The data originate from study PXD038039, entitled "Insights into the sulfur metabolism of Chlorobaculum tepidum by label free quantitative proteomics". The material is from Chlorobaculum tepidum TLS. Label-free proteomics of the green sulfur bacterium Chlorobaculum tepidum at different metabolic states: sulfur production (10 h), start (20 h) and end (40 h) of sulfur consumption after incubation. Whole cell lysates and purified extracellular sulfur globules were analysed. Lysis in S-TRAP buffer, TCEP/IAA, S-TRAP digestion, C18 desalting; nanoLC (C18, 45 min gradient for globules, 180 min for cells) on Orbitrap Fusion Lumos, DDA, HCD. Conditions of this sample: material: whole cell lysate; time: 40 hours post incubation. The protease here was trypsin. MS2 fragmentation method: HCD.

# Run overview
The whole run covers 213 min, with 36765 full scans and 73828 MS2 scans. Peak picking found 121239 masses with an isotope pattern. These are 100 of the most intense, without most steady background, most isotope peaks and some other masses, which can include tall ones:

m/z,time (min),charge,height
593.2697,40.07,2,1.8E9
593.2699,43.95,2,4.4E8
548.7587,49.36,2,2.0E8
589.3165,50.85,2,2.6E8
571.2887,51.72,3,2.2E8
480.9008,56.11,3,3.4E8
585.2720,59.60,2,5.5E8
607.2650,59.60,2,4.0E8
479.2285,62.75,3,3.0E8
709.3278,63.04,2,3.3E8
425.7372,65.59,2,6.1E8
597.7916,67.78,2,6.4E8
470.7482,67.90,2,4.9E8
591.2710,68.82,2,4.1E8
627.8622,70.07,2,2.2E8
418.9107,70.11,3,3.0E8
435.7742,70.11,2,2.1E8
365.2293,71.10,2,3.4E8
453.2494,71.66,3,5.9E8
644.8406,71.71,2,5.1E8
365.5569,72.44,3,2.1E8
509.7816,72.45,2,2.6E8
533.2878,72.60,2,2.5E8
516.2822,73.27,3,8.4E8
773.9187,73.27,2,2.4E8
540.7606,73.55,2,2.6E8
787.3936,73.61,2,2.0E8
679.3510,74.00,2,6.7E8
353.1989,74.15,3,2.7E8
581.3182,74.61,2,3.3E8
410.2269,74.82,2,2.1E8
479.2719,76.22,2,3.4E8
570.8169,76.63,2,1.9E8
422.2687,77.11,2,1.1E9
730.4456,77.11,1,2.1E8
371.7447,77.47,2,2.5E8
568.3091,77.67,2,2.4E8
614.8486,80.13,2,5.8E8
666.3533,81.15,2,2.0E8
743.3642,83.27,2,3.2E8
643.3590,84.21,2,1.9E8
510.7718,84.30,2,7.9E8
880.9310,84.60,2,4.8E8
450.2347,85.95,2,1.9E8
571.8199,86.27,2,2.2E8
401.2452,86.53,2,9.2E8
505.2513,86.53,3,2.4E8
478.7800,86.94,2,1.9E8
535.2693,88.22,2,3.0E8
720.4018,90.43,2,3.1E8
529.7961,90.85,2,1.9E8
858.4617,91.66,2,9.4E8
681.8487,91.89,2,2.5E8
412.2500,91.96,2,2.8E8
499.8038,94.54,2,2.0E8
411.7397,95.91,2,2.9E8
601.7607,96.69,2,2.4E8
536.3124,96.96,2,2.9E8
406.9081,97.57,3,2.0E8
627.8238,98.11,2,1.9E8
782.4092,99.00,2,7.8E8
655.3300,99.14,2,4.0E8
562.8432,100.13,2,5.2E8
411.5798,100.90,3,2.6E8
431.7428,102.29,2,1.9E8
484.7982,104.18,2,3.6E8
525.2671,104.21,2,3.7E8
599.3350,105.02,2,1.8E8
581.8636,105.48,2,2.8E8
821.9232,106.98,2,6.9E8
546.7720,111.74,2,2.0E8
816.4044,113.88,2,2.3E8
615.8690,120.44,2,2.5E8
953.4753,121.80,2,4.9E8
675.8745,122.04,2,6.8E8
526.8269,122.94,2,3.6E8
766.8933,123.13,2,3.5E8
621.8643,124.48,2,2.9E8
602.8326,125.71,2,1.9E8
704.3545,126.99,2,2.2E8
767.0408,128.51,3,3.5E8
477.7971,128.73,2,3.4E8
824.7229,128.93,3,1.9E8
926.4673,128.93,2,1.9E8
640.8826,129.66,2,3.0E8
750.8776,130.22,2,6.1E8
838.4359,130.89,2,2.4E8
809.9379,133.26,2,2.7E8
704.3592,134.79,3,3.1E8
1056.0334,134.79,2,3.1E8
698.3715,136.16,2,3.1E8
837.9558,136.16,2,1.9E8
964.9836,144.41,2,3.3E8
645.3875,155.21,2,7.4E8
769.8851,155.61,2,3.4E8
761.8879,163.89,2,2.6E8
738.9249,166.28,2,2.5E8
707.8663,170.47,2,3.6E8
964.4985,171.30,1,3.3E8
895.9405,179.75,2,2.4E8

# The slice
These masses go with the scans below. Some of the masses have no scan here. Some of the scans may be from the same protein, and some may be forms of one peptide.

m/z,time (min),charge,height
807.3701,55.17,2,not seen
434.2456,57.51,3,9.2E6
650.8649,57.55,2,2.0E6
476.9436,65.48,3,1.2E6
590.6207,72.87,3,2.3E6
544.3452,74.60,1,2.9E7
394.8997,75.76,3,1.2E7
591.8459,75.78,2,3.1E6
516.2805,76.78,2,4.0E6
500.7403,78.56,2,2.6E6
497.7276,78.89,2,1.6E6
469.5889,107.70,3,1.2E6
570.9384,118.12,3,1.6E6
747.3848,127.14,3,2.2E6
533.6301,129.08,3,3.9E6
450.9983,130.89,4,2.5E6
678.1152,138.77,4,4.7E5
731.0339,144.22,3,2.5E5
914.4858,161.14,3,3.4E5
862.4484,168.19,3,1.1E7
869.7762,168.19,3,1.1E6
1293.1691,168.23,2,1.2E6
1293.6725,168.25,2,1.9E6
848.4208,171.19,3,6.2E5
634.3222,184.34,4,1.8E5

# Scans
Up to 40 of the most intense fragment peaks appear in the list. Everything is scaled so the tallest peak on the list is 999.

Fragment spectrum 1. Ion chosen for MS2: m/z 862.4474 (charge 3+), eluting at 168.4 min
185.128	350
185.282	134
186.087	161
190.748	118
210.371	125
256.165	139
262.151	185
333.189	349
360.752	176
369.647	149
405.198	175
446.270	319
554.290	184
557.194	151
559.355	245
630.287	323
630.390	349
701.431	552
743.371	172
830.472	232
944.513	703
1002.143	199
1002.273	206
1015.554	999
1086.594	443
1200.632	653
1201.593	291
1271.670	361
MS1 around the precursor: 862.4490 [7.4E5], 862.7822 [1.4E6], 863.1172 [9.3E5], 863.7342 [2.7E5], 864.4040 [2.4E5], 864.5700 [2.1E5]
Proposed sequence: ALASQTPGFAGAEIANAANEAALLASR
Conf.: confident, 99%
Peaks accounted for: 185.128: b(2), 186.087: int. AN, 256.165: b(3), 262.151: y(2), 333.189: y(3), 446.270: y(4), 554.290: b(6)-H2O, 559.355: y(5), 630.390: y(6), 701.431: y(7), 830.472: y(8), 944.513: y(9), 1015.554: y(10), 1086.594: y(11), 1200.632: y(12), 1201.593: b(13), 1271.670: y(13)

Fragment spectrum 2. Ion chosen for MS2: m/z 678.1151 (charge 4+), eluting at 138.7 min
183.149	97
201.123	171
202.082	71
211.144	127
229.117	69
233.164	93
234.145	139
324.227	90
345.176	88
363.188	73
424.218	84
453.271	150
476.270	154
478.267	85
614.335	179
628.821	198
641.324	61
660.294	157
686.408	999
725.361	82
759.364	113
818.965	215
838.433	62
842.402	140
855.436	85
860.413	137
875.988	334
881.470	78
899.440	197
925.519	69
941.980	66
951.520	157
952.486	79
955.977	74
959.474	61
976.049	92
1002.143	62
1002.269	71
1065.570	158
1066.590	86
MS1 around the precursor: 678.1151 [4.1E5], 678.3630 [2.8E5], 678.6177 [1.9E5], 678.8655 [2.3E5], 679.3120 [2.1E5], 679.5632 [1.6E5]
Proposed sequence: NSSKNEVTVNPVRDEQLIPLLESK
Conf.: confident, 99%
Peaks accounted for: 183.149: int. IP-CO, 201.123: int. VT, 202.082: b(2), 211.144: int. IP, 229.117: int. EV, 234.145: y(2), 324.227: int. LIP, 345.176: y(3)-H2O, 363.188: y(3), 453.271: int. PLLE, 476.270: y(4), 660.294: b(6), 686.408: y(6), 725.361: int. PVRDEQ, 759.364: b(7), 818.965: y(14)(2+), 842.402: b(8)-H2O, 860.413: b(8), 875.988: y(15)(2+), 899.440: b(16)(2+), 925.519: y(16)(2+), 955.977: b(17)(2+), 959.474: b(9), 976.049: y(17)(2+)

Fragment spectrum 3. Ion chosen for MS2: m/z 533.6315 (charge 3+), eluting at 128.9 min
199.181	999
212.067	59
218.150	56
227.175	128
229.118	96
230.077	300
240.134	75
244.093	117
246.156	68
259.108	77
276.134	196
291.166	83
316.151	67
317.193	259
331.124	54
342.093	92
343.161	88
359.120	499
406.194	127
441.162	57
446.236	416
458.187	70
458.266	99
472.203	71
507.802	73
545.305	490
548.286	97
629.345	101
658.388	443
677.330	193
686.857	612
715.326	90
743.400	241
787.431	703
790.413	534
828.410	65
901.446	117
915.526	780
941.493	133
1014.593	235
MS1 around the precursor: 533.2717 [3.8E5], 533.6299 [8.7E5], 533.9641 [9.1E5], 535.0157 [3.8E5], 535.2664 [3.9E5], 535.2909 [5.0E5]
Proposed sequence: LIDNEVKEIVEAAR
Conf.: confident, 99%
Peaks accounted for: 199.181: a(2), 227.175: b(2), 229.118: int. ID, 230.077: int. DN, 244.093: int. NE, 246.156: y(2), 317.193: y(3), 343.161: int. IDN, 359.120: int. DNE, 446.236: y(4), 458.187: int. DNEV, 458.266: y(8)(2+), 472.203: int. IDNE, 507.802: y(9)(2+), 545.305: y(5), 629.345: y(11)(2+), 658.388: y(6), 686.857: y(12)(2+), 743.400: y(13)(2+), 787.431: y(7), 915.526: y(8), 941.493: b(8), 1014.593: y(9)

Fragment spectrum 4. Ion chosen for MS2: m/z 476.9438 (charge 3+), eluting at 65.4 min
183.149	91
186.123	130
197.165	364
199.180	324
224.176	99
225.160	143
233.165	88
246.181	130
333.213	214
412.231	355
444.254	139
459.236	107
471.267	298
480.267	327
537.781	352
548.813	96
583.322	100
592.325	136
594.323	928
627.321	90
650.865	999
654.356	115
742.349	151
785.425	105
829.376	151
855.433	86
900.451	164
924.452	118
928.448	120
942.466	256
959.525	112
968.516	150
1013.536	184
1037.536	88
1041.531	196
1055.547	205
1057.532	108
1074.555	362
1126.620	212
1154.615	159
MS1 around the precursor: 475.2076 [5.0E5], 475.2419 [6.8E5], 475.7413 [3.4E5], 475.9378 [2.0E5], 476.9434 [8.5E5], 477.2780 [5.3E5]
Proposed sequence: KLIDQNRVESVK
Conf.: confident, 99%
Peaks accounted for: 224.176: b(2)-H2O, 225.160: b(2)-NH3, 246.181: y(2), 333.213: y(3), 471.267: prec-NH3(3+), 480.267: y(8)(2+), 537.781: y(9)(2+), 548.813: b(9)(2+), 583.322: b(10)-H2O(2+), 592.325: b(10)(2+), 594.323: y(10)(2+), 650.865: y(11)(2+), 959.525: y(8), 1057.532: y(9)-NH3, 1074.555: y(9)

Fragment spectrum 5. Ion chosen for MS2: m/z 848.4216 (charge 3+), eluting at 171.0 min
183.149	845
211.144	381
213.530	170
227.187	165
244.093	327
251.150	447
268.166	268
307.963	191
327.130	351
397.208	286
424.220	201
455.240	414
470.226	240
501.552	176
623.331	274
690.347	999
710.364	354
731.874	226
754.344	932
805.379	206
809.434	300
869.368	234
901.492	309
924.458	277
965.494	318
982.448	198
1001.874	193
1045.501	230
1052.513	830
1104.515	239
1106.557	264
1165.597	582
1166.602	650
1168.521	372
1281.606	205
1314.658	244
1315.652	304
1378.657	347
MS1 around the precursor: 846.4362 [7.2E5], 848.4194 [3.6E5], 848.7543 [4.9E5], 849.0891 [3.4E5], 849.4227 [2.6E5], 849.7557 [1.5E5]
Proposed sequence: HLGFPASVDQLPIGEIDPM(ox)FSEK
Conf.: confident, 99%
Peaks accounted for: 183.149: int. LP-CO, 211.144: int. LP, 244.093: int. DQ, 251.150: b(2), 268.166: int. PIG, 397.208: int. PIGE, 455.240: b(4), 470.226: int. PASVD, 623.331: b(6), 690.347: y(6)-CH4SO, 710.364: b(7), 754.344: y(6), 805.379: y(7)-CH4SO, 809.434: b(8), 869.368: y(7), 924.458: b(9), 982.448: y(8), 1052.513: b(10), 1104.515: y(10)-CH4SO, 1165.597: b(11), 1166.602: b(11) iso1, 1168.521: y(10), 1281.606: y(11), 1314.658: y(12)-CH4SO, 1315.652: y(12)-CH4SO iso1, 1378.657: y(12)

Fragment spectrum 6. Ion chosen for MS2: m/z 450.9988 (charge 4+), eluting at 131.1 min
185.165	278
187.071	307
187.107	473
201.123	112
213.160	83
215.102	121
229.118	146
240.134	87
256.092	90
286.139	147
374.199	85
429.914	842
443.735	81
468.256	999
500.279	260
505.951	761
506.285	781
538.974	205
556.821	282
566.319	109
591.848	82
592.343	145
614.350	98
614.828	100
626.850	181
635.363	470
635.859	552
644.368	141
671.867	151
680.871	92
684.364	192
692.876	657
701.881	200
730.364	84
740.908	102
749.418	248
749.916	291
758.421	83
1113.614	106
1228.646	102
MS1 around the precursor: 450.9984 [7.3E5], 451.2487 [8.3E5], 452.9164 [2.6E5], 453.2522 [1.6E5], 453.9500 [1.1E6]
Proposed sequence: ADVLDSALLRPGRFDR
Conf.: probable, 90%
Peaks accounted for: 185.165: int. VL-CO, 187.071: b(2), 187.107: int. DV-CO, 201.123: int. LD-CO, 213.160: int. VL, 215.102: int. DV, 229.118: int. LD, 286.139: b(3), 374.199: y(6)(2+), 429.914: y(11)(3+), 443.735: y(7)-NH3(2+), 468.256: y(12)(3+), 500.279: y(8)-NH3(2+), 505.951: y(13)(3+), 506.285: y(13)(3+) iso1, 538.974: y(14)(3+), 556.821: y(9)-NH3(2+), 591.848: y(10)-H2O(2+), 592.343: y(10)-NH3(2+), 635.363: y(11)-H2O(2+), 635.859: y(11)-NH3(2+), 644.368: y(11)(2+), 692.876: y(12)-H2O(2+), 701.881: y(12)(2+), 730.364: y(6)-NH3, 749.418: y(13)-H2O(2+), 749.916: y(13)-NH3(2+), 758.421: y(13)(2+)

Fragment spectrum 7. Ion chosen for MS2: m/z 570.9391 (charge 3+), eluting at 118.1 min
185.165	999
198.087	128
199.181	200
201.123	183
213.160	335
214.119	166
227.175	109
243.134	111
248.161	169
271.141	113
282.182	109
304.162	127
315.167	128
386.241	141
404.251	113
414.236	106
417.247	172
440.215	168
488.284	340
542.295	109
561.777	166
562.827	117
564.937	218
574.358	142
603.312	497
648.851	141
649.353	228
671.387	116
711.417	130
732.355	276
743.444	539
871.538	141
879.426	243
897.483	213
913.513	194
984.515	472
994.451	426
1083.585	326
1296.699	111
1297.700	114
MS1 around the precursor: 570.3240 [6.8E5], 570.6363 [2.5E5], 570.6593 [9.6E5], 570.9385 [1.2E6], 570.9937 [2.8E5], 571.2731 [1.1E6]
Proposed sequence: QSIEMKDFEDAIER
Conf.: confident, 99%
Peaks accounted for: 198.087: b(2)-H2O, 304.162: y(2), 417.247: y(3), 440.215: y(7)(2+), 488.284: y(4), 561.777: y(9)(2+), 564.937: prec-H2O(3+), 603.312: y(5), 732.355: y(6), 879.426: y(7), 994.451: y(8)
Further peaks fit a co-eluting peptide: VISLGGVVSGEHGIGVTK/3 at m/z 570.32, with 213.160: b(2), 248.161: y(2), 404.251: y(4), 574.358: y(6), 711.417: y(7), 897.483: y(9), 984.515: y(10), 1083.585: y(11), 1296.699: y(14)

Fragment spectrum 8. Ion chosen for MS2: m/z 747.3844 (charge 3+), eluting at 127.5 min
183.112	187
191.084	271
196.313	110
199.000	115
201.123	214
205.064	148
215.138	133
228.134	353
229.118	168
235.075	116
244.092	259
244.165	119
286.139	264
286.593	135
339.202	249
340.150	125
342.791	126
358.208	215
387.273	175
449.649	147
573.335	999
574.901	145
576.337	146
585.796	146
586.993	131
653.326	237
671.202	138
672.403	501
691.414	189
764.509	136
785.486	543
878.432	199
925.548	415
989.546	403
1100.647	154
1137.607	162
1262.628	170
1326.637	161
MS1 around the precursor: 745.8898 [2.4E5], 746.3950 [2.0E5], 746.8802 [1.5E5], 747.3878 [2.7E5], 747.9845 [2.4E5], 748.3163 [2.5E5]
Proposed sequence: no peptide assigned
Part of the spectrum fits: LNEM(ox)GM(ox)LVGEIVR/2 at m/z 746.88, with 228.134: b(2), 387.273: y(3), 573.335: y(5), 672.403: y(6), 785.486: y(7), 989.546: y(9)

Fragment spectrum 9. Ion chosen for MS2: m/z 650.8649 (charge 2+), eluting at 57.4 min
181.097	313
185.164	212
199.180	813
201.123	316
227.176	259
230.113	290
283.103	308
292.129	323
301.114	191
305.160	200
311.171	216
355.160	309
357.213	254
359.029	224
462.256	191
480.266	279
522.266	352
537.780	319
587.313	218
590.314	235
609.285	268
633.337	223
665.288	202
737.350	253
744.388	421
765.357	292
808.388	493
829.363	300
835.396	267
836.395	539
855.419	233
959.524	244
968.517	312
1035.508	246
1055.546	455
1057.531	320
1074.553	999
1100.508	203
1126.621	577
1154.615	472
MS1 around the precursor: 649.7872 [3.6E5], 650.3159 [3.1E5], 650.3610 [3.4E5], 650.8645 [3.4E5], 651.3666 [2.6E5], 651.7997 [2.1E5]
Compared with scan 4, this peptide measures about 128.09 Da lighter. Shared peaks include that scan's y(8), y(8)(2+), y(9) and y(9)(2+).
Proposed sequence: LIDQNRVESVK
Conf.: confident, 99%
Peaks accounted for: 199.180: a(2), 227.176: b(2), 462.256: y(4), 480.266: y(8)(2+), 537.780: y(9)(2+), 959.524: y(8), 968.517: b(8), 1055.546: b(9), 1057.531: y(9)-NH3, 1074.553: y(9), 1126.621: a(10), 1154.615: b(10)

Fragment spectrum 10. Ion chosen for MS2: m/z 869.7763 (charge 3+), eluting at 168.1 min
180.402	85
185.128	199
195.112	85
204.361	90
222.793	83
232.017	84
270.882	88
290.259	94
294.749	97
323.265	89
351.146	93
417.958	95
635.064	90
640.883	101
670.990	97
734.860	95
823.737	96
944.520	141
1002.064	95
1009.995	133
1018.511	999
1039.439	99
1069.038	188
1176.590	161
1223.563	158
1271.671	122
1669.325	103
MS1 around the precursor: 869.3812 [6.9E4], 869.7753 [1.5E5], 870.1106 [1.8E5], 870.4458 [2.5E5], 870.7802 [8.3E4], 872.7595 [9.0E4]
Proposed sequence: ALASQTPGFAGAEIANAANEAALLASR and a sodium ion in place of a proton (+21.982 Da), position not fixed by the fragments
Conf.: possible, 40%
Close rivals: other (possible, 60%)
Peaks accounted for: 185.128: b(2), 944.520: y(9), 1009.995: y(21)-NH3(2+), 1018.511: y(21)(2+), 1069.038: y(22)(2+), 1176.590: y(24)(2+), 1223.563: b(13), 1271.671: y(13)

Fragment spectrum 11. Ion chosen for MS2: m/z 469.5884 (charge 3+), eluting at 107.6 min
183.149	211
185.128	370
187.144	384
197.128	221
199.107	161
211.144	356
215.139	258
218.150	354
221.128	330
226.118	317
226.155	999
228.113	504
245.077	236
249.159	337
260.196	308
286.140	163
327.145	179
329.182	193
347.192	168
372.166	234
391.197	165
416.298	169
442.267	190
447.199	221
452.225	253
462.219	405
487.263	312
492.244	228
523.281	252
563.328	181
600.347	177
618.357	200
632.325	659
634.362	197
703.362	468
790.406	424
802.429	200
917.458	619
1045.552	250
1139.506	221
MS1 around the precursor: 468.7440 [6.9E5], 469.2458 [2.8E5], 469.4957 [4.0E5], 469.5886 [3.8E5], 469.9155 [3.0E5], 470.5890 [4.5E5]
Proposed sequence: ITFKDVAGLDEAK
Conf.: confident, 99%
Peaks accounted for: 187.144: a(2), 197.128: b(2)-H2O, 215.139: b(2), 218.150: y(2), 286.140: int. DVA, 329.182: y(3)-H2O, 347.192: y(3), 391.197: int. FKD, 462.219: y(4), 492.244: int. TFKD, 523.281: y(10)(2+), 632.325: y(6), 703.362: y(7), 802.429: y(8), 917.458: y(9), 1045.552: y(10)

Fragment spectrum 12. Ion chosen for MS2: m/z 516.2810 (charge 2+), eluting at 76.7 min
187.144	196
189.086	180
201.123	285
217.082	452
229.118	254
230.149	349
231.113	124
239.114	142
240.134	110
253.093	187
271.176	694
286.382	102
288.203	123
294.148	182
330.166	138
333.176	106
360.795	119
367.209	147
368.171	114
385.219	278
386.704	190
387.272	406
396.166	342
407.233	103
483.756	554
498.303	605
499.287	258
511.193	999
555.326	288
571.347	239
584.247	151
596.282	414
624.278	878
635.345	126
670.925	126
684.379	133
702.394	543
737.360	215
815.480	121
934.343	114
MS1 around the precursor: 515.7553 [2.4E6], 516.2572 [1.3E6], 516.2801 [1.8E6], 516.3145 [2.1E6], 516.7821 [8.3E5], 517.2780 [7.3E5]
Proposed sequence: TDIFAVHTK
Conf.: confident, 99%
Peaks accounted for: 189.086: a(2), 217.082: b(2), 230.149: y(2)-H2O, 330.166: b(3), 367.209: y(3)-H2O, 385.219: y(3), 555.326: y(5), 684.379: y(6)-H2O, 702.394: y(6), 815.480: y(7)

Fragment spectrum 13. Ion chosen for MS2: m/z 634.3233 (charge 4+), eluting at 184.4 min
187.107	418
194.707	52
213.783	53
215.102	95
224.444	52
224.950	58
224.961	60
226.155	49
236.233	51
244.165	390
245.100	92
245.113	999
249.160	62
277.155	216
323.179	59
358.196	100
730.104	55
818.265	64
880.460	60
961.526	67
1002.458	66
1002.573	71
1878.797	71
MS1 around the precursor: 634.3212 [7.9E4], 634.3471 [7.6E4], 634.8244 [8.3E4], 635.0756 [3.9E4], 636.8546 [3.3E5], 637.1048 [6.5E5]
Proposed sequence: DVAGLDEAKAEVM(ox)EVVDFLKDPK
Conf.: possible, 60%
Close rivals: other (possible, 40%)
Peaks accounted for: 187.107: a(2), 215.102: b(2), 226.155: y(2)-H2O, 244.165: y(2), 961.526: y(8)

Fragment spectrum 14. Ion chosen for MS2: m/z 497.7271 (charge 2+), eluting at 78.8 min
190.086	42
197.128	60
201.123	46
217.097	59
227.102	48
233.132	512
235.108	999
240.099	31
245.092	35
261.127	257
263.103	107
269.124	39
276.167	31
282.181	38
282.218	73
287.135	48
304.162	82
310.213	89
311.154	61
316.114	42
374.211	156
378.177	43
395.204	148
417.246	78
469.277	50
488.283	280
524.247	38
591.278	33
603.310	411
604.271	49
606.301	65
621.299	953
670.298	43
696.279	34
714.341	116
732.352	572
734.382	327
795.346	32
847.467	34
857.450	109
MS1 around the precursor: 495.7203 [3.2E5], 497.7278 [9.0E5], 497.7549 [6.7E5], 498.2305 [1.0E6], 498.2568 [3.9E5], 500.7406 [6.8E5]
Compared with scan 7, the neutral mass is about 716.36 Da lighter. Shared peaks include that scan's y(2), y(3), y(4), y(5) and y(6).
Proposed sequence: DFEDAIER
Conf.: confident, 99%
Peaks accounted for: 235.108: a(2), 245.092: b(2)-H2O, 263.103: b(2), 287.135: y(2)-NH3, 304.162: y(2), 316.114: int. EDA, 417.246: y(3), 488.283: y(4), 603.310: y(5), 714.341: y(6)-H2O, 732.352: y(6)
Further peaks fit a co-eluting peptide: M(ox)IIPEYGR/2 at m/z 497.76, with 261.127: b(2), 374.211: b(3), 395.204: y(3), 524.247: y(4), 621.299: y(5), 734.382: y(6), 847.467: y(7)

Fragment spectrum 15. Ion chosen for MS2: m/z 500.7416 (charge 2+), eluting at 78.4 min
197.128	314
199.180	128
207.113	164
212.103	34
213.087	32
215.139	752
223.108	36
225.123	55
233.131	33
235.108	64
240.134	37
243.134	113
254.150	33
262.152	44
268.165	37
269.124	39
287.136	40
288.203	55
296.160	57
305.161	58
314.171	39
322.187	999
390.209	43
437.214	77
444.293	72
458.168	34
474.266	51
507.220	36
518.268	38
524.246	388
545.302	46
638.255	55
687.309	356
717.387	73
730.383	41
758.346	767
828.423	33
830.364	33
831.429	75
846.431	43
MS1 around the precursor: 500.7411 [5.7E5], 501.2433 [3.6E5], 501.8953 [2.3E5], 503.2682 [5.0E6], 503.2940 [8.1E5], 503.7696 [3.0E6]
Proposed sequence: EIAYSDFR
Conf.: confident, 99%
Peaks accounted for: 207.113: int. AY-CO, 215.139: a(2), 225.123: b(2)-H2O, 235.108: int. AY, 243.134: b(2), 296.160: b(3)-H2O, 305.161: y(2)-NH3, 314.171: b(3), 322.187: y(2), 437.214: y(3), 507.220: y(4)-NH3, 524.246: y(4), 687.309: y(5), 758.346: y(6)

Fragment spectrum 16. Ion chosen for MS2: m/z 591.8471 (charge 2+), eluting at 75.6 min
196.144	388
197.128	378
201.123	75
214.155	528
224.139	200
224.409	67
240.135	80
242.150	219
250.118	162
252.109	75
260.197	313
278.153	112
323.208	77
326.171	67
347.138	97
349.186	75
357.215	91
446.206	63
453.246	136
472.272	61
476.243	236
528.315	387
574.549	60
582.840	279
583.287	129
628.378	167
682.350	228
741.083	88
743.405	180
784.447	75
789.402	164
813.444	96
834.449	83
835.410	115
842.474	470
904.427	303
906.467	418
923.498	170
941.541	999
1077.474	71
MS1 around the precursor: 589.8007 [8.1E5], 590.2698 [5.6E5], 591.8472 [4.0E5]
Proposed sequence: QIVVDRPDLK
Conf.: confident, 99%
Peaks accounted for: 214.155: a(2), 224.139: b(2)-H2O, 242.150: b(2), 260.197: y(2), 323.208: b(3)-H2O, 326.171: int. PDL, 357.215: y(3)-H2O, 453.246: b(8)-H2O(2+), 472.272: y(4), 582.840: prec-H2O(2+), 628.378: y(5), 743.405: y(6), 842.474: y(7), 906.467: b(8)-NH3, 923.498: b(8), 941.541: y(8)

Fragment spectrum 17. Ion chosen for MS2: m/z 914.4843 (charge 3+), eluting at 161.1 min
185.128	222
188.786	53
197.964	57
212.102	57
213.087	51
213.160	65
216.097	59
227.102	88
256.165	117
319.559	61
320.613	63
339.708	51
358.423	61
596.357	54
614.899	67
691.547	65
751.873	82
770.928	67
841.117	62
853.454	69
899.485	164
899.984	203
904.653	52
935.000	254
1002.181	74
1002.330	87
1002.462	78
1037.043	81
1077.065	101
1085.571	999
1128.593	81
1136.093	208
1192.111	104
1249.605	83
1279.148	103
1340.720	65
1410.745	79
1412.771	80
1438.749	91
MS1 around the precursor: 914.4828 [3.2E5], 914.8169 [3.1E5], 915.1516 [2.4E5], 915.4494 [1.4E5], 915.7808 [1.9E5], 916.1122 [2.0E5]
Proposed sequence: ALASQTPGFAGAEIANAANEAALLASRR
Conf.: probable, 90%
Peaks accounted for: 185.128: b(2), 216.097: int. SQ, 256.165: b(3), 770.928: y(15)(2+), 899.485: y(18)(2+), 899.984: y(18)(2+) iso1, 935.000: y(19)(2+), 1037.043: y(21)(2+), 1077.065: y(22)-NH3(2+), 1085.571: y(22)(2+), 1136.093: y(23)(2+), 1279.148: y(26)(2+), 1410.745: y(14)-NH3

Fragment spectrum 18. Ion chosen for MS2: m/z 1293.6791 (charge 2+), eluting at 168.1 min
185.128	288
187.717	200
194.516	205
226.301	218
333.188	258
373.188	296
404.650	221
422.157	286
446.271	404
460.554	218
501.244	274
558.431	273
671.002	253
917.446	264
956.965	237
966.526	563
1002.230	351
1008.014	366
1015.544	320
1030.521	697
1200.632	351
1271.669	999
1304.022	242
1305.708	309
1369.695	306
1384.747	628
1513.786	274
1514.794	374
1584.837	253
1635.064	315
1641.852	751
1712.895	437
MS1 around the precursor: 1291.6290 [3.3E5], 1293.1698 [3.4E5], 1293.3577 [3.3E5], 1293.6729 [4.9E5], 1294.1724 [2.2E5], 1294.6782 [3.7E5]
Proposed sequence: ALASQTPGFAGAEIANAANEAALLASR isolated at M+1
Conf.: probable, 90%
Peaks accounted for: 185.128: b(2), 333.188: y(3), 373.188: int. PGFA, 446.271: y(4), 501.244: int. PGFAGA, 1015.544: y(10), 1200.632: y(12), 1271.669: y(13), 1384.747: y(14), 1513.786: y(15), 1514.794: y(15) iso1, 1584.837: y(16), 1712.895: y(18)

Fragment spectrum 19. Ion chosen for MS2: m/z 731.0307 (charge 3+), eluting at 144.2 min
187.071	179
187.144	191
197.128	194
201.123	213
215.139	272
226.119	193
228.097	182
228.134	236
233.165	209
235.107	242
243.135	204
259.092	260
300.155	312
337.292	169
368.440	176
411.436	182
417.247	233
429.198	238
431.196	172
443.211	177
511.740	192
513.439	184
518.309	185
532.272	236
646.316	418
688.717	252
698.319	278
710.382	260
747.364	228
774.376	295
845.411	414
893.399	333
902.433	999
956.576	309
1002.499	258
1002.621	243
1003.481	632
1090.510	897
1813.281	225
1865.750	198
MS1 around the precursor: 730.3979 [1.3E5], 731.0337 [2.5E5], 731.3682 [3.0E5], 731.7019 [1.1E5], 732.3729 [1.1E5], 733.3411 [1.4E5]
Proposed sequence: VAEEIIFGEISTGAQNDLER
Conf.: confident, 99%
Peaks accounted for: 187.071: int. GE, 201.123: int. IS, 215.139: int. EI-CO, 243.135: int. EI, 259.092: int. EE, 300.155: b(3), 417.247: y(3), 429.198: b(4), 443.211: y(8)-NH3(2+), 532.272: y(4), 646.316: y(5), 774.376: y(6), 845.411: y(7), 902.433: y(8), 1003.481: y(9), 1090.510: y(10)

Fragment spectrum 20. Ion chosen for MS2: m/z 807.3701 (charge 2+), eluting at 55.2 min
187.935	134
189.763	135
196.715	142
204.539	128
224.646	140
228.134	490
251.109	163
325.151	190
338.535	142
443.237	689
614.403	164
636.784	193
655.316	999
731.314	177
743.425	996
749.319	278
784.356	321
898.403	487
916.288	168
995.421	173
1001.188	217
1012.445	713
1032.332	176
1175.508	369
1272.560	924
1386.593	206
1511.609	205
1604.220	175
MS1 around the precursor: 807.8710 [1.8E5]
Proposed sequence: LNNPYNNEPDNGPR
Conf.: confident, 99%
Peaks accounted for: 228.134: b(2), 325.151: b(3)-NH3, 443.237: y(4), 636.784: y(11)(2+), 655.316: y(6), 784.356: y(7), 898.403: y(8), 995.421: y(9)-NH3, 1012.445: y(9), 1175.508: y(10), 1272.560: y(11), 1386.593: y(12)

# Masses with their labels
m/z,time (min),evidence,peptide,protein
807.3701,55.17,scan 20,LNNPYNNEPDNGPR,ftsH-1
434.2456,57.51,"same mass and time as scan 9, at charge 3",LIDQNRVESVK,ftsH-1
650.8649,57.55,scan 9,LIDQNRVESVK,ftsH-1
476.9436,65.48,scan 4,KLIDQNRVESVK,ftsH-1
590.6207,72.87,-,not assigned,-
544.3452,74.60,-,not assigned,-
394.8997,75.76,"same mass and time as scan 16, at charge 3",QIVVDRPDLK,ftsH-1
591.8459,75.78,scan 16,QIVVDRPDLK,ftsH-1
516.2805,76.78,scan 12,TDIFAVHTK,ftsH-1
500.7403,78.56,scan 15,EIAYSDFR,ftsH-1
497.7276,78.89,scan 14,DFEDAIER,ftsH-1
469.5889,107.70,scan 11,ITFKDVAGLDEAK,ftsH-1
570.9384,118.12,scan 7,QSIEMKDFEDAIER,ftsH-1
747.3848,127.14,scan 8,not assigned,-
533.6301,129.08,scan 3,LIDNEVKEIVEAAR,ftsH-1
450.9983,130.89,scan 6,ADVLDSALLRPGRFDR,ftsH-1
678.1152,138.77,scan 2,NSSKNEVTVNPVRDEQLIPLLESK,ftsH-1
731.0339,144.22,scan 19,VAEEIIFGEISTGAQNDLER,ftsH-1
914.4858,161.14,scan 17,ALASQTPGFAGAEIANAANEAALLASRR,ftsH-1
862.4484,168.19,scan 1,ALASQTPGFAGAEIANAANEAALLASR,ftsH-1
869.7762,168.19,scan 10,"ALASQTPGFAGAEIANAANEAALLASR and a sodium ion in place of a proton (+21.982 Da), position not fixed by the fragments (only a guess)","ftsH-1, if the peptide is right"
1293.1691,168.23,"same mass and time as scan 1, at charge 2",ALASQTPGFAGAEIANAANEAALLASR,ftsH-1
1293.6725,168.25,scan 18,ALASQTPGFAGAEIANAANEAALLASR isolated at M+1,ftsH-1
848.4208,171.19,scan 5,HLGFPASVDQLPIGEIDPM(ox)FSEK,rsmG
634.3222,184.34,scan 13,DVAGLDEAKAEVM(ox)EVVDFLKDPK (uncertain),"ftsH-1, if the peptide is right"

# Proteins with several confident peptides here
- Scans 1, 2, 3, 4, 6, 7, 9, 11, 12, 14, 15, 16, 17, 18, 19 and 20: 15 peptides of ATP-dependent zinc metalloprotease FtsH (ftsH-1, Q8KG41). These scans cover residues 8-21, 52-71, 107-130, 194-206, 346-371, 374-382, 394-421, 424-437, 521-540 and 587-600 of its 706 residues. Scans 10 and 13 may belong here too.